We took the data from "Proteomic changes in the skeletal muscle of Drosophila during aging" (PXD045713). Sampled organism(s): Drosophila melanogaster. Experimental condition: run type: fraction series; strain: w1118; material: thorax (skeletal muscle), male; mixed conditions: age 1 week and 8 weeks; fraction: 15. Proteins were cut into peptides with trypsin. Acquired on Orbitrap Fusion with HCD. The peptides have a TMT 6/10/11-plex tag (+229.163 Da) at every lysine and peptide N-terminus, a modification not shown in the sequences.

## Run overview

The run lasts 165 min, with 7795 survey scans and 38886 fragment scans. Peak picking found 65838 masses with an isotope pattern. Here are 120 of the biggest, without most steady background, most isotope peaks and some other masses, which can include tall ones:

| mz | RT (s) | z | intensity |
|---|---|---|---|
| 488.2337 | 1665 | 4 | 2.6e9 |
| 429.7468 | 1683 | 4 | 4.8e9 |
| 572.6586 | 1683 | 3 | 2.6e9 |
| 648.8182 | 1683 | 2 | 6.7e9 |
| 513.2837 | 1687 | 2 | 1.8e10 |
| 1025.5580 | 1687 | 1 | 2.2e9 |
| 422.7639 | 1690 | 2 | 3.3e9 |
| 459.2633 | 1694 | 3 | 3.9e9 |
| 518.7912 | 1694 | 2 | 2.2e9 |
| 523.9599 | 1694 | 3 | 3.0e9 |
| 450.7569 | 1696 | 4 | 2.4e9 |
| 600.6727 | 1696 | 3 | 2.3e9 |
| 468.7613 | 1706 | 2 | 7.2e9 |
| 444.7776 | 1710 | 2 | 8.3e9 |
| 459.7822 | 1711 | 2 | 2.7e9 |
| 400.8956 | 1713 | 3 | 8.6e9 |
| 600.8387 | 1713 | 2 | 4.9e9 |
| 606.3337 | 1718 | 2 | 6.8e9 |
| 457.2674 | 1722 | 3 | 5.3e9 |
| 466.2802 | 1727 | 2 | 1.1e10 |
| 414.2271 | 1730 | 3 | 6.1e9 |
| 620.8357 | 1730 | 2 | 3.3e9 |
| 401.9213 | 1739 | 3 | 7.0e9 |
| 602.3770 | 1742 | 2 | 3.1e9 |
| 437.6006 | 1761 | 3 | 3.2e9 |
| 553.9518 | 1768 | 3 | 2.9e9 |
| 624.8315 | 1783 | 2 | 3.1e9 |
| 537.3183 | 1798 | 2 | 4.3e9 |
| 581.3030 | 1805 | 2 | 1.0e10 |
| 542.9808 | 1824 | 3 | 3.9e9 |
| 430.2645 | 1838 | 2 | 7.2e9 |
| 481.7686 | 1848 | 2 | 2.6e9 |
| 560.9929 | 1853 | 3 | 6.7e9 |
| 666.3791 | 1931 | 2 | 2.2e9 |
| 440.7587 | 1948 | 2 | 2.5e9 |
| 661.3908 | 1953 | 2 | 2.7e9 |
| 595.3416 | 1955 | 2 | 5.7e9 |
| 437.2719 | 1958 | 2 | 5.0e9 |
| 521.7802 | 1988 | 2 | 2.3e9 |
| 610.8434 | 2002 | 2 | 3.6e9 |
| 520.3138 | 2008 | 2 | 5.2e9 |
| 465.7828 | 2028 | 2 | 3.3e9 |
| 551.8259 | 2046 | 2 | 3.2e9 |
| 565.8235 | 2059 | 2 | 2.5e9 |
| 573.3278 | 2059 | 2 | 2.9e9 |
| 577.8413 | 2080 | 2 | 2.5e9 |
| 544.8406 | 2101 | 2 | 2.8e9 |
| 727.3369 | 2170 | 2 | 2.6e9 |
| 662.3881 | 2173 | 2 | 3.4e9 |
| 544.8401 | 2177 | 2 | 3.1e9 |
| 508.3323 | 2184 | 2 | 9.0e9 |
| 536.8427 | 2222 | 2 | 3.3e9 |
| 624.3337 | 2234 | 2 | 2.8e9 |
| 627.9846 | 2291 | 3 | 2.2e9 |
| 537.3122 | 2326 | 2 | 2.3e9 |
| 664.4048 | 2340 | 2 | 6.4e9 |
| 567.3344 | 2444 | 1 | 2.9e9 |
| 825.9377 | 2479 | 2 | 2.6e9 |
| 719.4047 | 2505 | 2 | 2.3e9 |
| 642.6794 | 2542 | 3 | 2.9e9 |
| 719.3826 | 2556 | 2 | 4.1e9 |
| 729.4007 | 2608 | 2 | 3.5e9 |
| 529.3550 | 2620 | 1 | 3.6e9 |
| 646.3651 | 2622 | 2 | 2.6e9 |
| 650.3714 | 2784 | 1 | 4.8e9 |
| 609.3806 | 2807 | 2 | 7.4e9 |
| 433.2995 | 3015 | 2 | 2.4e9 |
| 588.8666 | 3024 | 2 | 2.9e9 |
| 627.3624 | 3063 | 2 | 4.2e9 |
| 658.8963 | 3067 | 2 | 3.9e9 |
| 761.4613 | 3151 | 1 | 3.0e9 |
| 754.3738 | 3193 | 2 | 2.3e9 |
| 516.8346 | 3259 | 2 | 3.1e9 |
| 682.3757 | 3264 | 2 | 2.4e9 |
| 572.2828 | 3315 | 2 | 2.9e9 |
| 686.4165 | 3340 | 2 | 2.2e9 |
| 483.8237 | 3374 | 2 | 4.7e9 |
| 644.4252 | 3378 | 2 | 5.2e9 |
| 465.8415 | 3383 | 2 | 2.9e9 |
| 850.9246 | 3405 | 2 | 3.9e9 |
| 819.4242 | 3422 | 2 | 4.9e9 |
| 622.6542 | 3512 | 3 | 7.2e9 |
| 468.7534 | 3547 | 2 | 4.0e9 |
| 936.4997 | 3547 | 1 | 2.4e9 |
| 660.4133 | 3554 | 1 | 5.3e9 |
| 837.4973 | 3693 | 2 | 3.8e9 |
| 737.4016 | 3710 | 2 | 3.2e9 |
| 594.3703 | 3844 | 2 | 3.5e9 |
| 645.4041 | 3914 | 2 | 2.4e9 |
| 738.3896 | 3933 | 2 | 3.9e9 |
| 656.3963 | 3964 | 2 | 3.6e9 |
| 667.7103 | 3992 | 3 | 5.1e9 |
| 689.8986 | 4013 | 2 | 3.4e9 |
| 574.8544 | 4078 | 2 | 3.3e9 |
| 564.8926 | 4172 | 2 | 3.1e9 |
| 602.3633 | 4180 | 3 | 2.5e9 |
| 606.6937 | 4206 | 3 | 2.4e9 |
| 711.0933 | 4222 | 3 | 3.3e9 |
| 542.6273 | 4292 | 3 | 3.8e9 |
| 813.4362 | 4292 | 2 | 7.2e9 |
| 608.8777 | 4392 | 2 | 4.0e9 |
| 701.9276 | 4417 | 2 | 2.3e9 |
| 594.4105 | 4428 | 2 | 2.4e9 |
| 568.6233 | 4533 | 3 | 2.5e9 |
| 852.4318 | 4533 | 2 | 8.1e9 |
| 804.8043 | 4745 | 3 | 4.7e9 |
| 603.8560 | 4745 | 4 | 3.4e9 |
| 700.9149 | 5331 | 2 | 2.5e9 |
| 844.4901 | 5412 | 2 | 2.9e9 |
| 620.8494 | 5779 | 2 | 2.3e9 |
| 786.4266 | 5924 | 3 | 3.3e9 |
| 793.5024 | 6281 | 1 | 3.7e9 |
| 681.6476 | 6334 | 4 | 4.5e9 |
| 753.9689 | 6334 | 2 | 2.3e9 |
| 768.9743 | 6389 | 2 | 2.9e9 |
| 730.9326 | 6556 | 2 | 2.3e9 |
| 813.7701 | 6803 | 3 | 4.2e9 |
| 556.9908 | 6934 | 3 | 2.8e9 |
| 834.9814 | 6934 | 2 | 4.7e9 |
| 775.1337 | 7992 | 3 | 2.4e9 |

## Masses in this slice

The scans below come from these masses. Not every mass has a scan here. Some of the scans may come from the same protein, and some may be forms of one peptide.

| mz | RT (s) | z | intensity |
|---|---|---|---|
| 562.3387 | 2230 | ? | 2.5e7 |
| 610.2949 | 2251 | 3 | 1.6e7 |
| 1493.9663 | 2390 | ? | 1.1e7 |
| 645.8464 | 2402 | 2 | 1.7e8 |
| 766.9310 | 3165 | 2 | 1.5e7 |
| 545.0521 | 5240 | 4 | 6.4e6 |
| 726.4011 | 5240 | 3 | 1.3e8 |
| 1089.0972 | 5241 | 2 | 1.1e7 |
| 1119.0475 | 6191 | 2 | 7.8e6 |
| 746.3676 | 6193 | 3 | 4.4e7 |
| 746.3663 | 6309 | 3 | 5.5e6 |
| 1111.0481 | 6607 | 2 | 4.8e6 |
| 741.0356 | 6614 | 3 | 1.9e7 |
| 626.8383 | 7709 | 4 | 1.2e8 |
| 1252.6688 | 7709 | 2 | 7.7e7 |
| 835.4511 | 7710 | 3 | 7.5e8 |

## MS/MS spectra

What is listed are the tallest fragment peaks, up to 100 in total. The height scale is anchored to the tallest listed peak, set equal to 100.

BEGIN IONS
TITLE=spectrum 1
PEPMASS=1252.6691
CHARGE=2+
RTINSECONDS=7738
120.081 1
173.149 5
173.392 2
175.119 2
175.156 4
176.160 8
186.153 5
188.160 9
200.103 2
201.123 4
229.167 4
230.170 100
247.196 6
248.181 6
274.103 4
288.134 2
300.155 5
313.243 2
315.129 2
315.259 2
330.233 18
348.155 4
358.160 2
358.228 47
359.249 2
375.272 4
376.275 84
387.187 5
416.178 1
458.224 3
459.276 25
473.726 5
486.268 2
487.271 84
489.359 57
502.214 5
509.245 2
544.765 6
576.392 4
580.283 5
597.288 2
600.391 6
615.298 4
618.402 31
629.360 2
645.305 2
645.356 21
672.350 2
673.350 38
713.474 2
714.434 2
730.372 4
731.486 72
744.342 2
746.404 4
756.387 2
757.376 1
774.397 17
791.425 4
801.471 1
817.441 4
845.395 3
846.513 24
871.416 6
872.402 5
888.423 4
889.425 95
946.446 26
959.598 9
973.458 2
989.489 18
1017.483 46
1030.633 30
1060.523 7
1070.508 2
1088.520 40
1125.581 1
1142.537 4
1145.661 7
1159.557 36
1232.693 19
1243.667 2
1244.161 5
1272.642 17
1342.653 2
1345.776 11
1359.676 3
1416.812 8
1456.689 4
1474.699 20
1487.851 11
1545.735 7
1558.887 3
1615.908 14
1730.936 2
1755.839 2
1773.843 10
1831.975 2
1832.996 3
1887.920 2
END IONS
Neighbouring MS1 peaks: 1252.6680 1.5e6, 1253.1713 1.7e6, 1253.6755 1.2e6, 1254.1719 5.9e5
Candidate: QEWTDGAAALSDALDLEIK, 0.99
Source protein: Ferritin heavy chain (Fer1HCH, Q7KRU8)
Peak labels: int GAA = 200.103, int LS = 201.123, cleaved tag = 230.170, int TDG = 274.103, int WT = 288.134, int DAL = 300.155, int DGAA = 315.129, a(1) = 330.233, int DLE = 358.160, b(1) = 358.228, y(1)-17 = 359.249, y(1) = 376.275, int ALSD = 387.187, a(2) = 459.276, b(2) = 487.271, y(2) = 489.359, y(3)-18 = 600.391, y(3) = 618.402, a(3) = 645.356, b(3) = 673.350, y(4)-18 = 713.474, y(4) = 731.486, a(4) = 746.404, b(4)-18 = 756.387, b(4)-17 = 757.376, b(4) = 774.397, y(5) = 846.513, b(5)-18 = 871.416, b(5)-17 = 872.402, b(5) = 889.425, b(6) = 946.446, y(6) = 959.598, a(7) = 989.489, b(7) = 1017.483, y(7) = 1030.633, a(8) = 1060.523, b(8)-18 = 1070.508, b(8) = 1088.520, b(9)-17 = 1142.537, y(8) = 1145.661, b(9) = 1159.557, y(9) = 1232.693, precursor-18^2+ = 1243.667, precursor-17^2+ = 1244.161, b(10) = 1272.642, b(11)-17 = 1342.653, y(10) = 1345.776, b(11) = 1359.676, y(11) = 1416.812, b(12)-18 = 1456.689, b(12) = 1474.699, y(12) = 1487.851, b(13) = 1545.735, y(13) = 1558.887, y(14) = 1615.908, y(15) = 1730.936, b(15)-18 = 1755.839, b(15) = 1773.843, y(16) = 1831.975

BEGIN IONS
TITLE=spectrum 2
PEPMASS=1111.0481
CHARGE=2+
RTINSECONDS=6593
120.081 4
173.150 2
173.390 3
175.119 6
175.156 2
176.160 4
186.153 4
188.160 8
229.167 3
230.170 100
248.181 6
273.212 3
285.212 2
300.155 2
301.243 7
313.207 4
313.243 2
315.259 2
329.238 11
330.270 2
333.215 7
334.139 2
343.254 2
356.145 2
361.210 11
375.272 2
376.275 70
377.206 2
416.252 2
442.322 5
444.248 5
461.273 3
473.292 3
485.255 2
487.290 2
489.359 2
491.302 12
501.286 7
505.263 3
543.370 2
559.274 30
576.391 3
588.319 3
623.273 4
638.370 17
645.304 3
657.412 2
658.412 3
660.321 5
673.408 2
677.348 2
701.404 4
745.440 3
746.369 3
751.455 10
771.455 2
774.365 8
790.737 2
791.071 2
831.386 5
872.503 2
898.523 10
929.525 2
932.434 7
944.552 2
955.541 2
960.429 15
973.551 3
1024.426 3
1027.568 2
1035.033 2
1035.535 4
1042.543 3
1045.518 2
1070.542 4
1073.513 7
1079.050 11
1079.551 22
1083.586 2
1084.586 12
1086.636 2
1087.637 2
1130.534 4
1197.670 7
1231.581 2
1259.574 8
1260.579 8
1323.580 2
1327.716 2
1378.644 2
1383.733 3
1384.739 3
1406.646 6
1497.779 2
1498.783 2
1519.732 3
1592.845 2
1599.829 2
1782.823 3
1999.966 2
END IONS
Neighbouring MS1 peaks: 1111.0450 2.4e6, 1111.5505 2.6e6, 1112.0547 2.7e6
Candidate: M(ox)MDTNGELGEFLFDK, 0.60; MM(ox)DTNGELGEFLFDK, 0.35
Source protein: Ferritin heavy chain (Fer1HCH, Q7KRU8)
Peak labels (top candidate): F immonium = 120.081, cleaved tag = 230.170, int GEL = 300.155, int GEF = 334.139, y(1) = 376.275, b(1) = 377.206, b(2)-64 = 444.248, y(2)-18 = 473.292, y(2) = 491.302, b(3)-64 = 559.274, b(3) = 623.273, y(3) = 638.370, b(4)-64 = 660.321, y(4) = 751.455, b(5)-64 = 774.365, b(6)-64 = 831.386, y(5) = 898.523, b(7)-64 = 960.429, b(7) = 1024.426, y(6) = 1027.568, b(8)-64 = 1073.513, precursor-64^2+ = 1079.050, precursor-64^2+ iso1 = 1079.551, y(7) = 1084.586, b(9)-64 = 1130.534, y(8) = 1197.670, b(10)-64 = 1259.574, b(10)-64 iso1 = 1260.579, b(10) = 1323.580, y(10) = 1383.733, y(10) iso1 = 1384.739, b(11)-64 = 1406.646, y(11) = 1497.779, y(11) iso1 = 1498.783, b(12)-64 = 1519.732

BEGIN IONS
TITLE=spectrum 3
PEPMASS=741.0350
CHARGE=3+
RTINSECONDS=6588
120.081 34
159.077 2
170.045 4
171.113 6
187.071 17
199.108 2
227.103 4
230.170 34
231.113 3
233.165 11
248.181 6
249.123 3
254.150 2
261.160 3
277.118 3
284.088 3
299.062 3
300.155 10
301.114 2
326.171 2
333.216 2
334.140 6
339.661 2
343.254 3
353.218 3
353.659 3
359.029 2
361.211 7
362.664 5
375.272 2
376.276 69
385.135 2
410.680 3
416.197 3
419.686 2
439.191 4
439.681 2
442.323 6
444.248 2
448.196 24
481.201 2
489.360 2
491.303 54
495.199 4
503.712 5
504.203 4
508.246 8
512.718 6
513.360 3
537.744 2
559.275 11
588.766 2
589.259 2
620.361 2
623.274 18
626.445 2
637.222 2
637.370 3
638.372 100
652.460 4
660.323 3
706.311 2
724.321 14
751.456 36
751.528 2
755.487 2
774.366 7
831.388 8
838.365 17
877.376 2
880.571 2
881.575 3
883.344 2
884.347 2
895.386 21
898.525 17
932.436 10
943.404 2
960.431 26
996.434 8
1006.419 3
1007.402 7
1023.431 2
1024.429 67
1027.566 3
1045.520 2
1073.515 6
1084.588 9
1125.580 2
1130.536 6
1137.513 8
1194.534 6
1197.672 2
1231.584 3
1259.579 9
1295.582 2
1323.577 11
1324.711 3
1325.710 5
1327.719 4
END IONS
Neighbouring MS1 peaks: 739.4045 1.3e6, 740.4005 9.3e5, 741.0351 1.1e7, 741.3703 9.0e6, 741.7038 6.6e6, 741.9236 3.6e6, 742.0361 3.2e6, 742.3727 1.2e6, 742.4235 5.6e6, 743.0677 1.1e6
Candidate: MM(ox)DTNGELGEFLFDK, 0.95
Source protein: Ferritin heavy chain (Fer1HCH, Q7KRU8)
Peak labels: F immonium = 120.081, int GE-28 = 159.077, int LG = 171.113, int GE = 187.071, cleaved tag = 230.170, int FL-28 = 233.165, int EF-28 = 249.123, int FL = 261.160, int EF = 277.118, int GEL = 300.155, int NGE = 301.114, a(1) = 333.216, int GEF = 334.140, b(1) = 361.211, y(1) = 376.276, b(2)-64 = 444.248, y(2) = 491.303, b(2) = 508.246, b(3)-64 = 559.275, y(3)-18 = 620.361, b(3) = 623.274, y(3) = 638.372, b(4)-64 = 660.323, b(4)-18 = 706.311, b(4) = 724.321, y(4) = 751.456, b(5)-64 = 774.366, b(6)-64 = 831.388, b(5) = 838.365, b(6)-18 = 877.376, b(6) = 895.386, y(5) = 898.525, b(7)-64 = 960.431, a(7) = 996.434, b(7)-18 = 1006.419, b(7)-17 = 1007.402, b(7) = 1024.429, y(6) = 1027.566, b(8)-64 = 1073.515, y(7) = 1084.588, b(9)-64 = 1130.536, b(8) = 1137.513, b(9) = 1194.534, y(8) = 1197.672, b(10)-64 = 1259.579, a(10) = 1295.582, b(10) = 1323.577

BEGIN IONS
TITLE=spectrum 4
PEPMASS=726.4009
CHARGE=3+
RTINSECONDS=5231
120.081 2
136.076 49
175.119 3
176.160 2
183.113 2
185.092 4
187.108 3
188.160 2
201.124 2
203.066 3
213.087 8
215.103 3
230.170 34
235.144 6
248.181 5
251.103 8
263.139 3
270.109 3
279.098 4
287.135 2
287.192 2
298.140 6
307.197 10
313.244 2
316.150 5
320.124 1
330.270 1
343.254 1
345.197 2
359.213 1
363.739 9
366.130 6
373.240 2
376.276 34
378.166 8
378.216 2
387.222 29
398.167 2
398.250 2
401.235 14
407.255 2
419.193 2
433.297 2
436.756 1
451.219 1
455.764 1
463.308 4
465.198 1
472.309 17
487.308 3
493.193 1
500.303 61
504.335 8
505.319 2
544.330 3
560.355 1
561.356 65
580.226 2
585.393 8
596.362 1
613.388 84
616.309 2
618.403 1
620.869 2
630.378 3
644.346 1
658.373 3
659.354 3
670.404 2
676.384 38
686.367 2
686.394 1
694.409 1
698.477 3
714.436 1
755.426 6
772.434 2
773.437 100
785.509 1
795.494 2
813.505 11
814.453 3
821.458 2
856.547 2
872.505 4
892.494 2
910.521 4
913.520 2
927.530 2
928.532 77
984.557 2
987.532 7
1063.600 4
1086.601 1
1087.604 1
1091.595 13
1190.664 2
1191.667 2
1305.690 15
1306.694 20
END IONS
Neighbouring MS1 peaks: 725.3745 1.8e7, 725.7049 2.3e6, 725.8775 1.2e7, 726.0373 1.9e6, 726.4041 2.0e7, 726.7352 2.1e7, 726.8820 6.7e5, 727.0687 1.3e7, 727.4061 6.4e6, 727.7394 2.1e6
Candidate: GNVILSDYVDVPDGQK, 0.99
Source protein: CD109 antigen (TepII, A0ZWR1)
Peak labels: Y immonium = 136.076, int LS-18 = 183.113, int PD-28 = 185.092, int VD-28 = 187.108, int LS = 201.124, int SD = 203.066, int PD = 213.087, int VD = 215.103, cleaved tag = 230.170, int YV-28 = 235.144, int DY-28 = 251.103, int YV = 263.139, int PDG = 270.109, int DY = 279.098, b(1) = 287.192, int LSD-18 = 298.140, int LSD = 316.150, int SDY = 366.130, a(2) = 373.240, y(1) = 376.276, int DYV = 378.166, y(5)-18^2+ = 378.216, y(5)^2+ = 387.222, int PDGQ = 398.167, b(2) = 401.235, y(6)^2+ = 436.756, int SDYV = 465.198, a(3) = 472.309, y(2)-17 = 487.308, int DYVD = 493.193, b(3) = 500.303, y(2) = 504.335, y(3)-17 = 544.330, y(3) = 561.356, a(4) = 585.393, b(4)-17 = 596.362, b(4) = 613.388, y(4)-18 = 658.373, y(4)-17 = 659.354, y(4) = 676.384, y(5)-18 = 755.426, y(5) = 773.437, a(6) = 785.509, b(6)-18 = 795.494, b(6) = 813.505, y(6) = 872.505, b(7)-18 = 910.521, b(7) = 928.532, y(7) = 987.532, a(8) = 1063.600, y(8) = 1086.601, y(8) iso1 = 1087.604, b(8) = 1091.595, b(9) = 1190.664, b(9) iso1 = 1191.667, b(10) = 1305.690, b(10) iso1 = 1306.694

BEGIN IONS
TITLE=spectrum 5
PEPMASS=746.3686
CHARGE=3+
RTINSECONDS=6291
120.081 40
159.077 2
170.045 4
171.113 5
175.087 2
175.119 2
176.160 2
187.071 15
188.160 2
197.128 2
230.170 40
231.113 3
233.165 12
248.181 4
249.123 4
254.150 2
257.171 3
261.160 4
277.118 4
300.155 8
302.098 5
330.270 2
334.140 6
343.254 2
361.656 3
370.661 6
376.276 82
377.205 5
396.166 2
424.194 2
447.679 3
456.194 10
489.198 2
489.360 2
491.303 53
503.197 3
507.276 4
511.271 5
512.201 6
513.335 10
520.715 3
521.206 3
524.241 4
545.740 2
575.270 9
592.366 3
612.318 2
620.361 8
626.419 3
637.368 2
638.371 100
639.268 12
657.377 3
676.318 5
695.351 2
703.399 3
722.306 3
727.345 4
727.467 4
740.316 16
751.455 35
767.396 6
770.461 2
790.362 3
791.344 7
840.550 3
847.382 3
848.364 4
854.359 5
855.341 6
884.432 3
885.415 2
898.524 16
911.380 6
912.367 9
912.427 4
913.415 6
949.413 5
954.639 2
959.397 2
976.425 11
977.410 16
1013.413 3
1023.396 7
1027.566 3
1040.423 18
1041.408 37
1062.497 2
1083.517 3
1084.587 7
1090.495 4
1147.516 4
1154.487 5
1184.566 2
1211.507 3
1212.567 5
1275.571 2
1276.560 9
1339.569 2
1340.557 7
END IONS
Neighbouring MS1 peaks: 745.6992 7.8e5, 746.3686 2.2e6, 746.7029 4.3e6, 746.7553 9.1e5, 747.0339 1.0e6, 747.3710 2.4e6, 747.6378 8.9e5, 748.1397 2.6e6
Compared with scan 3, the neutral mass is about 16.00 Da heavier. Shared peaks include that scan's y(1), y(2), y(3), y(4), y(5), y(6) and y(7). Shifted by that mass: scan 3's b(1) to 377.205, b(2) to 524.241, b(3) to 639.268, b(4) to 740.316, b(5) to 854.359.
Candidate: M(ox)M(ox)DTNGELGEFLFDK, 0.99
Source protein: Ferritin heavy chain (Fer1HCH, Q7KRU8)
Peak labels: F immonium = 120.081, int GE-28 = 159.077, int LG = 171.113, int GE = 187.071, cleaved tag = 230.170, int FL-28 = 233.165, int EF-28 = 249.123, int FL = 261.160, int EF = 277.118, int GEL = 300.155, int GEF = 334.140, y(1) = 376.276, b(1) = 377.205, y(2) = 491.303, b(2) = 524.241, b(3)-64 = 575.270, y(3)-18 = 620.361, y(3) = 638.371, b(3) = 639.268, b(4)-64 = 676.318, b(4)-18 = 722.306, b(4) = 740.316, y(4) = 751.455, b(5)-64 = 790.362, b(6)-64 = 847.382, b(5) = 854.359, y(5) = 898.524, b(6) = 911.380, b(7)-64 = 976.425, b(7)-17 = 1023.396, y(6) = 1027.566, b(7) = 1040.423, y(7) = 1084.587, b(10)-64 = 1275.571, b(10) = 1339.569

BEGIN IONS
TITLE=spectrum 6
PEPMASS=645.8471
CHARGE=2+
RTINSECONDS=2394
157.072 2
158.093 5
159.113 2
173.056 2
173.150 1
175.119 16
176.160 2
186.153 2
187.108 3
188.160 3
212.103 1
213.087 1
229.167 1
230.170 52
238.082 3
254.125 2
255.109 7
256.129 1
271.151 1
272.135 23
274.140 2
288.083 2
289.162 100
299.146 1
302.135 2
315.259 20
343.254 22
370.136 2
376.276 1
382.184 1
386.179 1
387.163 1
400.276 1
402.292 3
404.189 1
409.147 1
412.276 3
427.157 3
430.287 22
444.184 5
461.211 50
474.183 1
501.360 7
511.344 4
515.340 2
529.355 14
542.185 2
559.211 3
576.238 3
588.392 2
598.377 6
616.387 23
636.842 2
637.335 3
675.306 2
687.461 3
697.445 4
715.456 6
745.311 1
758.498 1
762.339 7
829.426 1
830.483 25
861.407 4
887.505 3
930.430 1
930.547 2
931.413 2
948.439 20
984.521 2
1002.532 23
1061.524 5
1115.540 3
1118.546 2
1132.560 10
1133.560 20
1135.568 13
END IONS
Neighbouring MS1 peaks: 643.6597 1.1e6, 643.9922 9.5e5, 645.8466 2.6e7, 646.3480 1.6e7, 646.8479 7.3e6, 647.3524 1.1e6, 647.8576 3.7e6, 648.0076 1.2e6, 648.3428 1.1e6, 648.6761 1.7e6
Candidate: ISVSVDGDNR, 0.99
Source protein: CD109 antigen (TepII, A0ZWR1)
Peak labels: y(1)-17 = 158.093, int SV-28 = 159.113, int DG = 173.056, y(1) = 175.119, int SV = 187.108, cleaved tag = 230.170, int SVS-18 = 256.129, y(2)-18 = 271.151, y(2)-17 = 272.135, int SVS = 274.140, int DGD = 288.083, y(2) = 289.162, int SVD = 302.135, a(1) = 315.259, b(1) = 343.254, y(3)-18 = 386.179, y(3)-17 = 387.163, a(2) = 402.292, y(3) = 404.189, b(2)-18 = 412.276, b(2) = 430.287, y(4)-17 = 444.184, y(4) = 461.211, a(3) = 501.360, b(3)-18 = 511.344, b(3) = 529.355, y(5)-17 = 559.211, y(5) = 576.238, a(4) = 588.392, b(4)-18 = 598.377, b(4) = 616.387, precursor-18^2+ = 636.842, precursor-17^2+ = 637.335, y(6) = 675.306, a(5) = 687.461, b(5)-18 = 697.445, b(5) = 715.456, y(7)-17 = 745.311, y(7) = 762.339, b(6) = 830.483, y(8) = 861.407, b(7) = 887.505, y(9)-18 = 930.430, y(9)-17 = 931.413, y(9) = 948.439, b(8)-18 = 984.521, b(8) = 1002.532

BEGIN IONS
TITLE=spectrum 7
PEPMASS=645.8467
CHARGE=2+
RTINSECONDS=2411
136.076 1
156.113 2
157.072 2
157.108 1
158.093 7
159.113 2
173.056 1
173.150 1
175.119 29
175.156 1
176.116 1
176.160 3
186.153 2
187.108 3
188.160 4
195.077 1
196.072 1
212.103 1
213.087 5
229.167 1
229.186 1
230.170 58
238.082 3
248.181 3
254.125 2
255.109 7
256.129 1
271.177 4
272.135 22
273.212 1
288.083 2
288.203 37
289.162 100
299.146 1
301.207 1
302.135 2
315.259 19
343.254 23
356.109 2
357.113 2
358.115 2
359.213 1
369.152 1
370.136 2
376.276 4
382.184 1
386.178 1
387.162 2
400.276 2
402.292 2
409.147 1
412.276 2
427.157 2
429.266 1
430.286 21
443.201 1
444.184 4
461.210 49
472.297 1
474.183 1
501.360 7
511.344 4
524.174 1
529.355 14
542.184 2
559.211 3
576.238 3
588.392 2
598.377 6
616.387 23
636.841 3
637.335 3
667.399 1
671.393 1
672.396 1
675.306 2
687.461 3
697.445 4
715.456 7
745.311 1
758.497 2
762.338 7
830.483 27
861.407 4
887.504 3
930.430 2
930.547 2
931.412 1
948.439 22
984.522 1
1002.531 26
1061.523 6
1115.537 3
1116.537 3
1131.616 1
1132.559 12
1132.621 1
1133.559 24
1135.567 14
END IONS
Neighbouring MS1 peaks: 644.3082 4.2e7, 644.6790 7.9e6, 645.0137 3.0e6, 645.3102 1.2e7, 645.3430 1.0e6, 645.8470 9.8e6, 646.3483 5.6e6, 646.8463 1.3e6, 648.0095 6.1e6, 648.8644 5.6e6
Same precursor as scan 6 and at about the same time. Shared peaks include scan 6's y(1), y(2), y(4), y(5), y(6), y(7), y(8) and y(9).
Candidate: ISVSVDGDNR, 0.99
Source protein: CD109 antigen (TepII, A0ZWR1)
Peak labels: y(1)-18 = 157.108, y(1)-17 = 158.093, int SV-28 = 159.113, int DG = 173.056, y(1) = 175.119, int SV = 187.108, cleaved tag = 230.170, y(2)-17 = 272.135, int DGD = 288.083, y(2) = 289.162, int SVD = 302.135, a(1) = 315.259, b(1) = 343.254, y(3)-18 = 386.178, y(3)-17 = 387.162, a(2) = 402.292, b(2)-18 = 412.276, b(2) = 430.286, y(4)-18 = 443.201, y(4)-17 = 444.184, y(4) = 461.210, a(3) = 501.360, b(3)-18 = 511.344, b(3) = 529.355, y(5)-17 = 559.211, y(5) = 576.238, a(4) = 588.392, b(4)-18 = 598.377, b(4) = 616.387, precursor-18^2+ = 636.841, precursor-17^2+ = 637.335, y(6) = 675.306, a(5) = 687.461, b(5)-18 = 697.445, b(5) = 715.456, y(7)-17 = 745.311, y(7) = 762.338, b(6) = 830.483, y(8) = 861.407, b(7) = 887.504, y(9)-18 = 930.430, y(9)-17 = 931.412, y(9) = 948.439, b(8)-18 = 984.522, b(8) = 1002.531

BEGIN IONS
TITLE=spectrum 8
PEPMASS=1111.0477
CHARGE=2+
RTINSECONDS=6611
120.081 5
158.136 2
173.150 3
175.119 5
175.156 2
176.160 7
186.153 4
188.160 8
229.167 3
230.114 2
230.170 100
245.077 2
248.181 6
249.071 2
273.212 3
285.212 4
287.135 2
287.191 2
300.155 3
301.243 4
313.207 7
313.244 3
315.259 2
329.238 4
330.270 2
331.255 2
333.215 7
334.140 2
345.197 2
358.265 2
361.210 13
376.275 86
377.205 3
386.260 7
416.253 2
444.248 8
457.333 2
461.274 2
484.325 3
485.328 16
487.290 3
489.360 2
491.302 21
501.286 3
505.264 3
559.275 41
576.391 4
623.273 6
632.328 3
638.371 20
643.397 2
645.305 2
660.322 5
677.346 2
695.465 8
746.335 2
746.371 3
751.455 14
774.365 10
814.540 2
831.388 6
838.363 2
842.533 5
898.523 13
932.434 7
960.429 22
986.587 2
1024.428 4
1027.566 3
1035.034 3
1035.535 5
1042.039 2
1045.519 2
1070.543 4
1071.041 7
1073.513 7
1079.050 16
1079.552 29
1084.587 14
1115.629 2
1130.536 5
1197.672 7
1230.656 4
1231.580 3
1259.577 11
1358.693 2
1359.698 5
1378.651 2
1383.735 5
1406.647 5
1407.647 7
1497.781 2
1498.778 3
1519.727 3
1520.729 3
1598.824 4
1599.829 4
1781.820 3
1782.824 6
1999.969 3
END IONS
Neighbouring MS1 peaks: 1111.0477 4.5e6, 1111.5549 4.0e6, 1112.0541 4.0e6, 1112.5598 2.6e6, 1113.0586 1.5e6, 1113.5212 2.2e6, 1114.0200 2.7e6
Same neutral mass as scan 3, in a different charge state and at about the same time. Shared peaks include that scan's y(1), y(2), y(3), y(4), y(5), y(6), y(7) and y(8).
Candidate: MM(ox)DTNGELGEFLFDK, 0.55; M(ox)MDTNGELGEFLFDK, 0.40
Source protein: Ferritin heavy chain (Fer1HCH, Q7KRU8)
Peak labels (top candidate): F immonium = 120.081, cleaved tag = 230.170, int GEL = 300.155, a(1) = 333.215, int GEF = 334.140, y(1)-18 = 358.265, b(1) = 361.210, y(1) = 376.275, b(2)-64 = 444.248, y(2) = 491.302, b(3)-64 = 559.275, b(3) = 623.273, y(3) = 638.371, b(4)-64 = 660.322, y(4) = 751.455, b(5)-64 = 774.365, b(6)-64 = 831.388, b(5) = 838.363, y(5) = 898.523, b(7)-64 = 960.429, b(7) = 1024.428, y(6) = 1027.566, b(8)-64 = 1073.513, precursor-64^2+ = 1079.050, precursor-64^2+ iso1 = 1079.552, y(7) = 1084.587, b(9)-64 = 1130.536, y(8) = 1197.672, b(10)-64 = 1259.577, y(10) = 1383.735, b(11)-64 = 1406.647, b(11)-64 iso1 = 1407.647, y(11) = 1497.781, y(11) iso1 = 1498.778, b(12)-64 = 1519.727, b(12)-64 iso1 = 1520.729, y(12) = 1598.824, y(12) iso1 = 1599.829, b(14)-64 = 1781.820, b(14)-64 iso1 = 1782.824

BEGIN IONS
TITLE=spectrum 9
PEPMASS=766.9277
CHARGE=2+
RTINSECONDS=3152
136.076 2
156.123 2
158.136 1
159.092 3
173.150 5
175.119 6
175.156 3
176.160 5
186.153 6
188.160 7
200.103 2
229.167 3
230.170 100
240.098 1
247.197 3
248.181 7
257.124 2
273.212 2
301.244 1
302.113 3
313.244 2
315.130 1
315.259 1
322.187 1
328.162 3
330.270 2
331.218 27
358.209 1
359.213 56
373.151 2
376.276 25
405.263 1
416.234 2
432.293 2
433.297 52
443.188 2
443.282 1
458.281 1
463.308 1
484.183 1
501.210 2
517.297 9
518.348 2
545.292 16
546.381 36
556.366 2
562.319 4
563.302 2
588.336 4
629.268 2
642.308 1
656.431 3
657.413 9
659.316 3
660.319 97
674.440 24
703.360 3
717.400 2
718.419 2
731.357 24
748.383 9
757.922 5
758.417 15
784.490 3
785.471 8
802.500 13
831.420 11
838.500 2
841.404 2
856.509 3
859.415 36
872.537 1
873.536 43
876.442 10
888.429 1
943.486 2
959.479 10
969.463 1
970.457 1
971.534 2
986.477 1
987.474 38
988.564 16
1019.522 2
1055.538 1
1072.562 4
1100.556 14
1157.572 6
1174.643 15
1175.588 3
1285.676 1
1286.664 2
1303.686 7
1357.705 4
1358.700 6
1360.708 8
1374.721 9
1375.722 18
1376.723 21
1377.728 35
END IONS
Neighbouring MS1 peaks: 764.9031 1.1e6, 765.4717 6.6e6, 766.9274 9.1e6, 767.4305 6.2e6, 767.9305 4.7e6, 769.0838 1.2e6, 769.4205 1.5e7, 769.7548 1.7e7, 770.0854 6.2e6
Candidate: EWDAQQLGK, 0.99
Source protein: ATP-dependent RNA helicase SUV3 homolog, mitochondrial (Suv3, Q9VN03)
Peak labels: W immonium = 159.092, int AQ = 200.103, cleaved tag = 230.170, int QQ = 257.124, int WD = 302.113, int DAQ = 315.130, int AQQ = 328.162, a(1) = 331.218, b(1) = 359.213, int WDA = 373.151, y(1) = 376.276, y(2) = 433.297, int DAQQ = 443.188, int WDAQ = 501.210, a(2) = 517.297, b(2) = 545.292, y(3) = 546.381, b(3)-18 = 642.308, y(4)-18 = 656.431, y(4)-17 = 657.413, b(3) = 660.319, y(4) = 674.440, a(4) = 703.360, b(4) = 731.357, precursor-18^2+ = 757.922, precursor-17^2+ = 758.417, y(5)-17 = 785.471, y(5) = 802.500, a(5) = 831.420, b(5)-18 = 841.404, y(6)-17 = 856.509, b(5) = 859.415, y(6) = 873.536, a(6) = 959.479, b(6)-18 = 969.463, y(7)-17 = 971.534, b(6) = 987.474, y(7) = 988.564, a(7) = 1072.562, b(7) = 1100.556, b(8) = 1157.572, y(8) = 1174.643

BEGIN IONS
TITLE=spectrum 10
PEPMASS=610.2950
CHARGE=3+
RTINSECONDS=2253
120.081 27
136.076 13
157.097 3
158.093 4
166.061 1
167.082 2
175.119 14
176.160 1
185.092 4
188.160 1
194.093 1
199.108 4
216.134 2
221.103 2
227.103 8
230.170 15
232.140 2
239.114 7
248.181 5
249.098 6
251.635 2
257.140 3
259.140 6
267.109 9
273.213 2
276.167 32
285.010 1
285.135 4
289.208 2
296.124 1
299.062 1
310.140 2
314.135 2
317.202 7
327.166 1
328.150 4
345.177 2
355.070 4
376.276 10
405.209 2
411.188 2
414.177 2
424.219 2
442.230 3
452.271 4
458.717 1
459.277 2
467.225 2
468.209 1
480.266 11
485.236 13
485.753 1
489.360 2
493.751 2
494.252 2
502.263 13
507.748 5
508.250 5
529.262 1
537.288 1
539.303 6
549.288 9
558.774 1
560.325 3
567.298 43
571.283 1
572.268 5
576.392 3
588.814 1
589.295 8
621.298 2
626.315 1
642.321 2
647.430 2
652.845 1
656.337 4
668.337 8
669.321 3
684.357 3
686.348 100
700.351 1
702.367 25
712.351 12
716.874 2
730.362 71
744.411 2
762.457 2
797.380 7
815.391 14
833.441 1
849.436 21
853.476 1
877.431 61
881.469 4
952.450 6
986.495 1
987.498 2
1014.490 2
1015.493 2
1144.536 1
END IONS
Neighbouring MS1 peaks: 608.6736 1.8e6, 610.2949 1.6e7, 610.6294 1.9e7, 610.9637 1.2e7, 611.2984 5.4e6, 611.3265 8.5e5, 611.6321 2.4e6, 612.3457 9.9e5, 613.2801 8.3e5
Candidate: SYSYFHEPSPETR, 0.99
Source protein: CD109 antigen (TepII, A0ZWR1)
Peak labels: F immonium = 120.081, Y immonium = 136.076, int PS-28 = 157.097, y(1)-17 = 158.093, int PS-18 = 167.082, y(1) = 175.119, int PS = 185.092, int EP-28 = 199.108, int EP = 227.103, cleaved tag = 230.170, int HE-28 = 239.114, int HE-18 = 249.098, y(4)^2+ = 251.635, int FH-28 = 257.140, y(2)-17 = 259.140, int HE = 267.109, y(2) = 276.167, int FH = 285.135, a(1) = 289.208, int EPS-18 = 296.124, int PET-18 = 310.140, int EPS = 314.135, b(1) = 317.202, int PET = 328.150, y(3) = 405.209, int EPSP = 411.188, int FHE = 414.177, a(2) = 452.271, b(2) = 480.266, y(4)-17 = 485.236, y(4) = 502.263, b(6)^2+ = 507.748, b(6)^2+ iso1 = 508.250, a(3) = 539.303, b(3)-18 = 549.288, b(3) = 567.298, y(5)-18 = 571.283, b(7)^2+ = 572.268, y(5) = 589.295, y(6)-18 = 668.337, y(6)-17 = 669.321, y(6) = 686.348, a(4) = 702.367, b(4)-18 = 712.351, b(4) = 730.362, y(7)-18 = 797.380, y(7) = 815.391, a(5) = 849.436, b(5) = 877.431, y(8) = 952.450, a(6) = 986.495, b(6) = 1014.490, b(6) iso1 = 1015.493

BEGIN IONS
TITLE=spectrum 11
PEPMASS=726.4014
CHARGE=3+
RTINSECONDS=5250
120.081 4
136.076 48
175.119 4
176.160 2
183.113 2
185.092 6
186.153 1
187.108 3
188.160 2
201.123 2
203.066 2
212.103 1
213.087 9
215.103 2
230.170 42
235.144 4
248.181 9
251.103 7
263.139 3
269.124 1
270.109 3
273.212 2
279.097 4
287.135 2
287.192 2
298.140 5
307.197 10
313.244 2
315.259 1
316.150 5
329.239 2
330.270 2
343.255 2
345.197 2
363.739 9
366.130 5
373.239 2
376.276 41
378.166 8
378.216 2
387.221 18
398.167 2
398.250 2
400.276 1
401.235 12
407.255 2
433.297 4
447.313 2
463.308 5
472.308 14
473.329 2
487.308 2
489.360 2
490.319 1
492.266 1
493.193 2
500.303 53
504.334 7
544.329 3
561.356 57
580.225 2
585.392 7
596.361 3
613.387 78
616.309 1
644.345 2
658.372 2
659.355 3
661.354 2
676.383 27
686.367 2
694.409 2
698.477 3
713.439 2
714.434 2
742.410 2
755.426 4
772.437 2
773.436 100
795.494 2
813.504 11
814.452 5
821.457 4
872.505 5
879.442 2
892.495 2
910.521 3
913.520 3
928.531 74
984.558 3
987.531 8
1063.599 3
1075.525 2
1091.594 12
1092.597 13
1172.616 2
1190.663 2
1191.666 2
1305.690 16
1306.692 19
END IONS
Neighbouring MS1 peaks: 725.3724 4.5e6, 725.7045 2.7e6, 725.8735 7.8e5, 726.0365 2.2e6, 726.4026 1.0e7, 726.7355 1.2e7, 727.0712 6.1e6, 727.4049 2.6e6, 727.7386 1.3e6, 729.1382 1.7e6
The same precursor as scan 4 and at about the same time. Recurring here: scan 4's y(1), y(2), y(3), y(4), y(5), y(5)^2+, y(6) and y(7).
Candidate: GNVILSDYVDVPDGQK, 0.99
Source protein: CD109 antigen (TepII, A0ZWR1)
Peak labels: Y immonium = 136.076, int LS-18 = 183.113, int PD-28 = 185.092, int VD-28 = 187.108, int LS = 201.123, int SD = 203.066, int PD = 213.087, int VD = 215.103, cleaved tag = 230.170, int YV-28 = 235.144, int DY-28 = 251.103, int YV = 263.139, int PDG = 270.109, int DY = 279.097, b(1) = 287.192, int LSD-18 = 298.140, int LSD = 316.150, int SDY = 366.130, a(2) = 373.239, y(1) = 376.276, int DYV = 378.166, y(5)-18^2+ = 378.216, y(5)^2+ = 387.221, int PDGQ = 398.167, b(2) = 401.235, a(3) = 472.308, y(2)-17 = 487.308, int DYVD = 493.193, b(3) = 500.303, y(2) = 504.334, y(3)-17 = 544.329, y(3) = 561.356, a(4) = 585.392, b(4)-17 = 596.361, b(4) = 613.387, y(4)-18 = 658.372, y(4)-17 = 659.355, y(4) = 676.383, y(5)-18 = 755.426, y(5) = 773.436, b(6)-18 = 795.494, b(6) = 813.504, y(6) = 872.505, b(7)-18 = 910.521, b(7) = 928.531, y(7) = 987.531, a(8) = 1063.599, b(8) = 1091.594, b(8) iso1 = 1092.597, b(9) = 1190.663, b(10) = 1305.690, b(10) iso1 = 1306.692

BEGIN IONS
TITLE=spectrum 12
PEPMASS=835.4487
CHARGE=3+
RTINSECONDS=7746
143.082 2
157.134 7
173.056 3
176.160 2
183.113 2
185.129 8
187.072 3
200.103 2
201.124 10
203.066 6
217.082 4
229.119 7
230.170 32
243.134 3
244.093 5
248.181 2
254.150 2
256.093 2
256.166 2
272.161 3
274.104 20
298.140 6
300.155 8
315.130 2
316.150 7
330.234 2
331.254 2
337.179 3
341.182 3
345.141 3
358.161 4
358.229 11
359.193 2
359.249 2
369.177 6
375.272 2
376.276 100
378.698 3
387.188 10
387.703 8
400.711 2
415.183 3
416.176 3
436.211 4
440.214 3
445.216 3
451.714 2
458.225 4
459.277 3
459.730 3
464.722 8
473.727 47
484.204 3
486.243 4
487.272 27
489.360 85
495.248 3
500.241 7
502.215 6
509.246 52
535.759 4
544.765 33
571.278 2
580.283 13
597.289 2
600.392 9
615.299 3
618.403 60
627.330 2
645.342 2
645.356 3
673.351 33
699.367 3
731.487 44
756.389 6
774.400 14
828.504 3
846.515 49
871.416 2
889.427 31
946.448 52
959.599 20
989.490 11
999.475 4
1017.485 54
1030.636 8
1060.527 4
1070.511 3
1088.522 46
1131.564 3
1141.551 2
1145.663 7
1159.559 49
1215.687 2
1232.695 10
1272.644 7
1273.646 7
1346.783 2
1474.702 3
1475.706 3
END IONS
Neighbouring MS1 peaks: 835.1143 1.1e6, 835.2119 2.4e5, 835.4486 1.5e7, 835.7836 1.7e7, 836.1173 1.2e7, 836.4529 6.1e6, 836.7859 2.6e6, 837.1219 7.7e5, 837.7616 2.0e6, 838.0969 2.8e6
The same neutral mass as scan 1, in a different charge state and at about the same time. Shared peaks include scan 1's y(2), y(3), y(4), y(5), y(6), y(7), y(8) and y(9).
Candidate: QEWTDGAAALSDALDLEIK, 0.99
Source protein: Ferritin heavy chain (Fer1HCH, Q7KRU8)
Peak labels: int AA = 143.082, int AL-28 = 157.134, int DG = 173.056, int LS-18 = 183.113, int AL = 185.129, int DA = 187.072, int GAA = 200.103, int LS = 201.124, int SD = 203.066, int TD = 217.082, int LD = 229.119, cleaved tag = 230.170, int LE = 243.134, int DGA = 244.093, int ALS-18 = 254.150, int TDG-18 = 256.093, int AAL = 256.166, int ALS = 272.161, int TDG = 274.104, int LSD-18 = 298.140, int DAL = 300.155, int DGAA = 315.130, int LSD = 316.150, a(1) = 330.234, int TDGA = 345.141, int DLE = 358.161, b(1) = 358.229, y(1)-17 = 359.249, y(1) = 376.276, int ALSD = 387.188, int DALD = 415.183, a(2) = 459.277, b(2) = 487.272, y(2) = 489.360, y(3)-18 = 600.392, y(3) = 618.403, a(3) = 645.356, b(3) = 673.351, y(4) = 731.487, b(4)-18 = 756.389, b(4) = 774.400, y(5)-18 = 828.504, y(5) = 846.515, b(5)-18 = 871.416, b(5) = 889.427, b(6) = 946.448, y(6) = 959.599, a(7) = 989.490, b(7)-18 = 999.475, b(7) = 1017.485, y(7) = 1030.636, a(8) = 1060.527, b(8)-18 = 1070.511, b(8) = 1088.522, a(9) = 1131.564, b(9)-18 = 1141.551, y(8) = 1145.663, b(9) = 1159.559, y(9) = 1232.695, b(10) = 1272.644, b(10) iso1 = 1273.646, b(12) = 1474.702, b(12) iso1 = 1475.706

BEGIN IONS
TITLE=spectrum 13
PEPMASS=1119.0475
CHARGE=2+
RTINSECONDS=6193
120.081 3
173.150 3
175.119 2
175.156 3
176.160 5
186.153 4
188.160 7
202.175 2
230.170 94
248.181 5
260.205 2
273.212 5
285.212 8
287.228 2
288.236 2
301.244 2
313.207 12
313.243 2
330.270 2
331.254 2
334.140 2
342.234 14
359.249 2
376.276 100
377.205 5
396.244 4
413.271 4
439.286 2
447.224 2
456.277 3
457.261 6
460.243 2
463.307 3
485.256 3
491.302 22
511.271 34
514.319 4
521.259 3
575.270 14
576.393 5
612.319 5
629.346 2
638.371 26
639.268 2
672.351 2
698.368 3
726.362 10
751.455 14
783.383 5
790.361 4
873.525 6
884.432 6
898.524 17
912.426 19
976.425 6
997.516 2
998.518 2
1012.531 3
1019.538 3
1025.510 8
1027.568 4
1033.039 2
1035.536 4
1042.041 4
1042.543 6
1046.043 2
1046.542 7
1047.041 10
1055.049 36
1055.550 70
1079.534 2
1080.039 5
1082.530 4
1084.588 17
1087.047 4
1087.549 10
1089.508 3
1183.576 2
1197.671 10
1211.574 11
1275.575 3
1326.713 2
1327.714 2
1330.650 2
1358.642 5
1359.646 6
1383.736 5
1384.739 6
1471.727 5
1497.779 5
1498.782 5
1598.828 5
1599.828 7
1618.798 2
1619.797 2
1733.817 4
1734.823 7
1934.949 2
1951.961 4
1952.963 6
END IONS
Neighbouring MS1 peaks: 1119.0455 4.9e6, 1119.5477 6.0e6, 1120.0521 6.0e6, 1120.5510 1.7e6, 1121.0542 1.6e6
Same neutral mass as scan 5, in a different charge state, but 2 min earlier. Recurring here: that scan's b(3), y(1), y(2), y(3), y(4), y(5), y(6) and y(7).
Candidate: M(ox)M(ox)DTNGELGEFLFDK, 0.99
Source protein: Ferritin heavy chain (Fer1HCH, Q7KRU8)
Peak labels: F immonium = 120.081, cleaved tag = 230.170, int GEF = 334.140, y(1)-17 = 359.249, y(1) = 376.276, b(1) = 377.205, int LGEF = 447.224, b(2)-64 = 460.243, y(2) = 491.302, b(3)-64 = 575.270, y(3) = 638.371, b(3) = 639.268, y(4) = 751.455, b(5)-64 = 790.361, y(5) = 898.524, b(7)-64 = 976.425, y(6) = 1027.568, y(7) = 1084.588, precursor-64^2+ = 1087.047, precursor-64^2+ iso1 = 1087.549, b(8)-64 = 1089.508, y(8) = 1197.671, b(10)-64 = 1275.575, y(9) = 1326.713, y(9) iso1 = 1327.714, y(10) = 1383.736, y(10) iso1 = 1384.739, y(11) = 1497.779, y(11) iso1 = 1498.782, y(12) = 1598.828, y(12) iso1 = 1599.828

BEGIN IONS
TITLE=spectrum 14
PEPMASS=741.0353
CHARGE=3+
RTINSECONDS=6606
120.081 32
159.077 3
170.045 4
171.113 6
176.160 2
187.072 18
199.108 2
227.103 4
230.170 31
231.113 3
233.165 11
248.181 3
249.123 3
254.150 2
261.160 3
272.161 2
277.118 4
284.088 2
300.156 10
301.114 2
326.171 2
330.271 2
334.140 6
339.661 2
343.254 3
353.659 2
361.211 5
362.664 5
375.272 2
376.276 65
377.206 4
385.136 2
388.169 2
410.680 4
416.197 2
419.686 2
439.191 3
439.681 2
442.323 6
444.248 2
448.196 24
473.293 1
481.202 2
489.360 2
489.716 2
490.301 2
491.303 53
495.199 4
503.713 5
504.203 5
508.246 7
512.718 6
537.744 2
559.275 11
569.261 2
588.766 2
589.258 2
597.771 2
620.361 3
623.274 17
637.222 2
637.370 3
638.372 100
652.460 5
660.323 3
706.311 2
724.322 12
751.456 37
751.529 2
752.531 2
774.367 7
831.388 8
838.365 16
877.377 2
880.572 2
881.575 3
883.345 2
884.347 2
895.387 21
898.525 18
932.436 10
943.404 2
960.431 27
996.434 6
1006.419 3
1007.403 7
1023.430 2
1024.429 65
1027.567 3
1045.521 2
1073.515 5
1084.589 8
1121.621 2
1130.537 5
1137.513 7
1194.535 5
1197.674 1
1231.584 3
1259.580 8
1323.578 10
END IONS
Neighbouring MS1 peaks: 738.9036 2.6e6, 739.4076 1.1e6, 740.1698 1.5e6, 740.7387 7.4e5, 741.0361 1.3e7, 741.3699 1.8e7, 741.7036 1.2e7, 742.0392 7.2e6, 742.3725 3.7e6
The same precursor as scan 3 and at about the same time. Shared peaks include scan 3's y(1), y(2), y(3), y(4), y(5), y(6), y(7) and y(8).
Candidate: MM(ox)DTNGELGEFLFDK, 0.70; M(ox)MDTNGELGEFLFDK, 0.30
Source protein: Ferritin heavy chain (Fer1HCH, Q7KRU8)
Peak labels (top candidate): F immonium = 120.081, int GE-28 = 159.077, int LG = 171.113, int GE = 187.072, cleaved tag = 230.170, int FL-28 = 233.165, int EF-28 = 249.123, int FL = 261.160, int EF = 277.118, int GEL = 300.156, int NGE = 301.114, int GEF = 334.140, b(1) = 361.211, y(1) = 376.276, b(2)-64 = 444.248, y(2)-18 = 473.293, y(2) = 491.303, b(2) = 508.246, b(3)-64 = 559.275, y(3)-18 = 620.361, b(3) = 623.274, y(3) = 638.372, b(4)-64 = 660.323, b(4)-18 = 706.311, b(4) = 724.322, y(4) = 751.456, b(5)-64 = 774.367, b(6)-64 = 831.388, b(5) = 838.365, b(6)-18 = 877.377, b(6) = 895.387, y(5) = 898.525, b(7)-64 = 960.431, a(7) = 996.434, b(7)-18 = 1006.419, b(7)-17 = 1007.403, b(7) = 1024.429, y(6) = 1027.567, b(8)-64 = 1073.515, y(7) = 1084.589, b(9)-64 = 1130.537, b(8) = 1137.513, b(9) = 1194.535, y(8) = 1197.674, b(10)-64 = 1259.580, b(10) = 1323.578

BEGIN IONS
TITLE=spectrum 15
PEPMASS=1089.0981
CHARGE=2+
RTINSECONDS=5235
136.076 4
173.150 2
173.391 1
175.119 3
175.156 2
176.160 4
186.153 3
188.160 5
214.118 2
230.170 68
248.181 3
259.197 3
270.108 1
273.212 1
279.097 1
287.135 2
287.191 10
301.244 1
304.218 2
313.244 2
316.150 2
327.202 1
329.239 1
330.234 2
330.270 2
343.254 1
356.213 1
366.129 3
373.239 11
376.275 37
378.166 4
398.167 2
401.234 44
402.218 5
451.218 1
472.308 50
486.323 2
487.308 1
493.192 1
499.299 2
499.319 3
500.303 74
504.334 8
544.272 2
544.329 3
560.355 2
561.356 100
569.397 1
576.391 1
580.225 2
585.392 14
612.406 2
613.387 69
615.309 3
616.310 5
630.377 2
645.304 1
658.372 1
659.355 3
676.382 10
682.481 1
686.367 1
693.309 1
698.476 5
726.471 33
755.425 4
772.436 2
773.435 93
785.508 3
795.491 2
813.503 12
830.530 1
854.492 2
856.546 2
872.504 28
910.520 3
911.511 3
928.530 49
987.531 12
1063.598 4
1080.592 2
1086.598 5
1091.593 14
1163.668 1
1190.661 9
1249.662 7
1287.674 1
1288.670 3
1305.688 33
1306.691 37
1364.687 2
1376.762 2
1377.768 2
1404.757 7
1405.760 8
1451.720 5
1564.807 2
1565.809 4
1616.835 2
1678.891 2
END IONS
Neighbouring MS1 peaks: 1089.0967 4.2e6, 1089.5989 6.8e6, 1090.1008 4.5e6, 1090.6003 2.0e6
Same neutral mass as scan 11, at another charge and at about the same time. The peaks in common include scan 11's b(10), y(1), y(2), y(3), y(4), y(5), y(6) and y(7).
Candidate: GNVILSDYVDVPDGQK, 0.99
Source protein: CD109 antigen (TepII, A0ZWR1)
Peak labels: Y immonium = 136.076, int NV = 214.118, cleaved tag = 230.170, a(1) = 259.197, int PDG = 270.108, int DY = 279.097, b(1) = 287.191, int LSD = 316.150, int NVI = 327.202, int SDY = 366.129, a(2) = 373.239, y(1) = 376.275, int DYV = 378.166, int PDGQ = 398.167, b(2) = 401.234, a(3) = 472.308, y(2)-18 = 486.323, y(2)-17 = 487.308, int DYVD = 493.192, b(3) = 500.303, y(2) = 504.334, y(3)-17 = 544.329, y(3) = 561.356, a(4) = 585.392, b(4) = 613.387, y(4)-18 = 658.372, y(4)-17 = 659.355, y(4) = 676.382, a(5) = 698.476, b(5) = 726.471, y(5)-18 = 755.425, y(5) = 773.435, a(6) = 785.508, b(6)-18 = 795.491, b(6) = 813.503, y(6)-18 = 854.492, y(6) = 872.504, b(7)-18 = 910.520, b(7)-17 = 911.511, b(7) = 928.530, y(7) = 987.531, a(8) = 1063.598, precursor-17^2+ = 1080.592, y(8) = 1086.598, b(8) = 1091.593, b(9) = 1190.661, y(9) = 1249.662, b(10)-18 = 1287.674, b(10)-17 = 1288.670, b(10) = 1305.688, b(10) iso1 = 1306.691, y(10) = 1364.687, a(11) = 1376.762, a(11) iso1 = 1377.768, b(11) = 1404.757, b(11) iso1 = 1405.760, y(11) = 1451.720, y(12) = 1564.807, y(12) iso1 = 1565.809, b(13) = 1616.835

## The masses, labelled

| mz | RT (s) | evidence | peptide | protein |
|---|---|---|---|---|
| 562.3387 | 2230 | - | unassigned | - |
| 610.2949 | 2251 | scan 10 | SYSYFHEPSPETR | TepII |
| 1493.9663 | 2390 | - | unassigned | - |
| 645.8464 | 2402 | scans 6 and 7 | ISVSVDGDNR | TepII |
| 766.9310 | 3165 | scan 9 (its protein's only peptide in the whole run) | EWDAQQLGK | Suv3 (rests on one peptide) |
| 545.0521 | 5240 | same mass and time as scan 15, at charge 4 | GNVILSDYVDVPDGQK | TepII |
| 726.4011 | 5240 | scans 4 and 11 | GNVILSDYVDVPDGQK | TepII |
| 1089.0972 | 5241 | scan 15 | GNVILSDYVDVPDGQK | TepII |
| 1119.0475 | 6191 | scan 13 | M(ox)M(ox)DTNGELGEFLFDK | Fer1HCH |
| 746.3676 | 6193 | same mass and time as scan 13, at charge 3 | M(ox)M(ox)DTNGELGEFLFDK | Fer1HCH |
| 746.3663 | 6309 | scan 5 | M(ox)M(ox)DTNGELGEFLFDK | Fer1HCH |
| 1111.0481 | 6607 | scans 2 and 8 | M(ox)MDTNGELGEFLFDK (site uncertain) | Fer1HCH |
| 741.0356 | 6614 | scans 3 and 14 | MM(ox)DTNGELGEFLFDK | Fer1HCH |
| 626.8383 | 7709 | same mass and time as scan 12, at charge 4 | QEWTDGAAALSDALDLEIK | Fer1HCH |
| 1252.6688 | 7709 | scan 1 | QEWTDGAAALSDALDLEIK | Fer1HCH |
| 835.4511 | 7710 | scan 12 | QEWTDGAAALSDALDLEIK | Fer1HCH |

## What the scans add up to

- Scans 1, 2, 3, 5, 8, 12, 13 and 14: 2 peptides of Ferritin heavy chain (Fer1HCH, Q7KRU8). These scans cover residues 120-138 and 189-203 of its 205 residues.
- Scans 4, 6, 7, 10, 11 and 15: 3 peptides of CD109 antigen (TepII, A0ZWR1). These scans cover residues 172-181, 354-366 and 458-473 of its 1399 residues.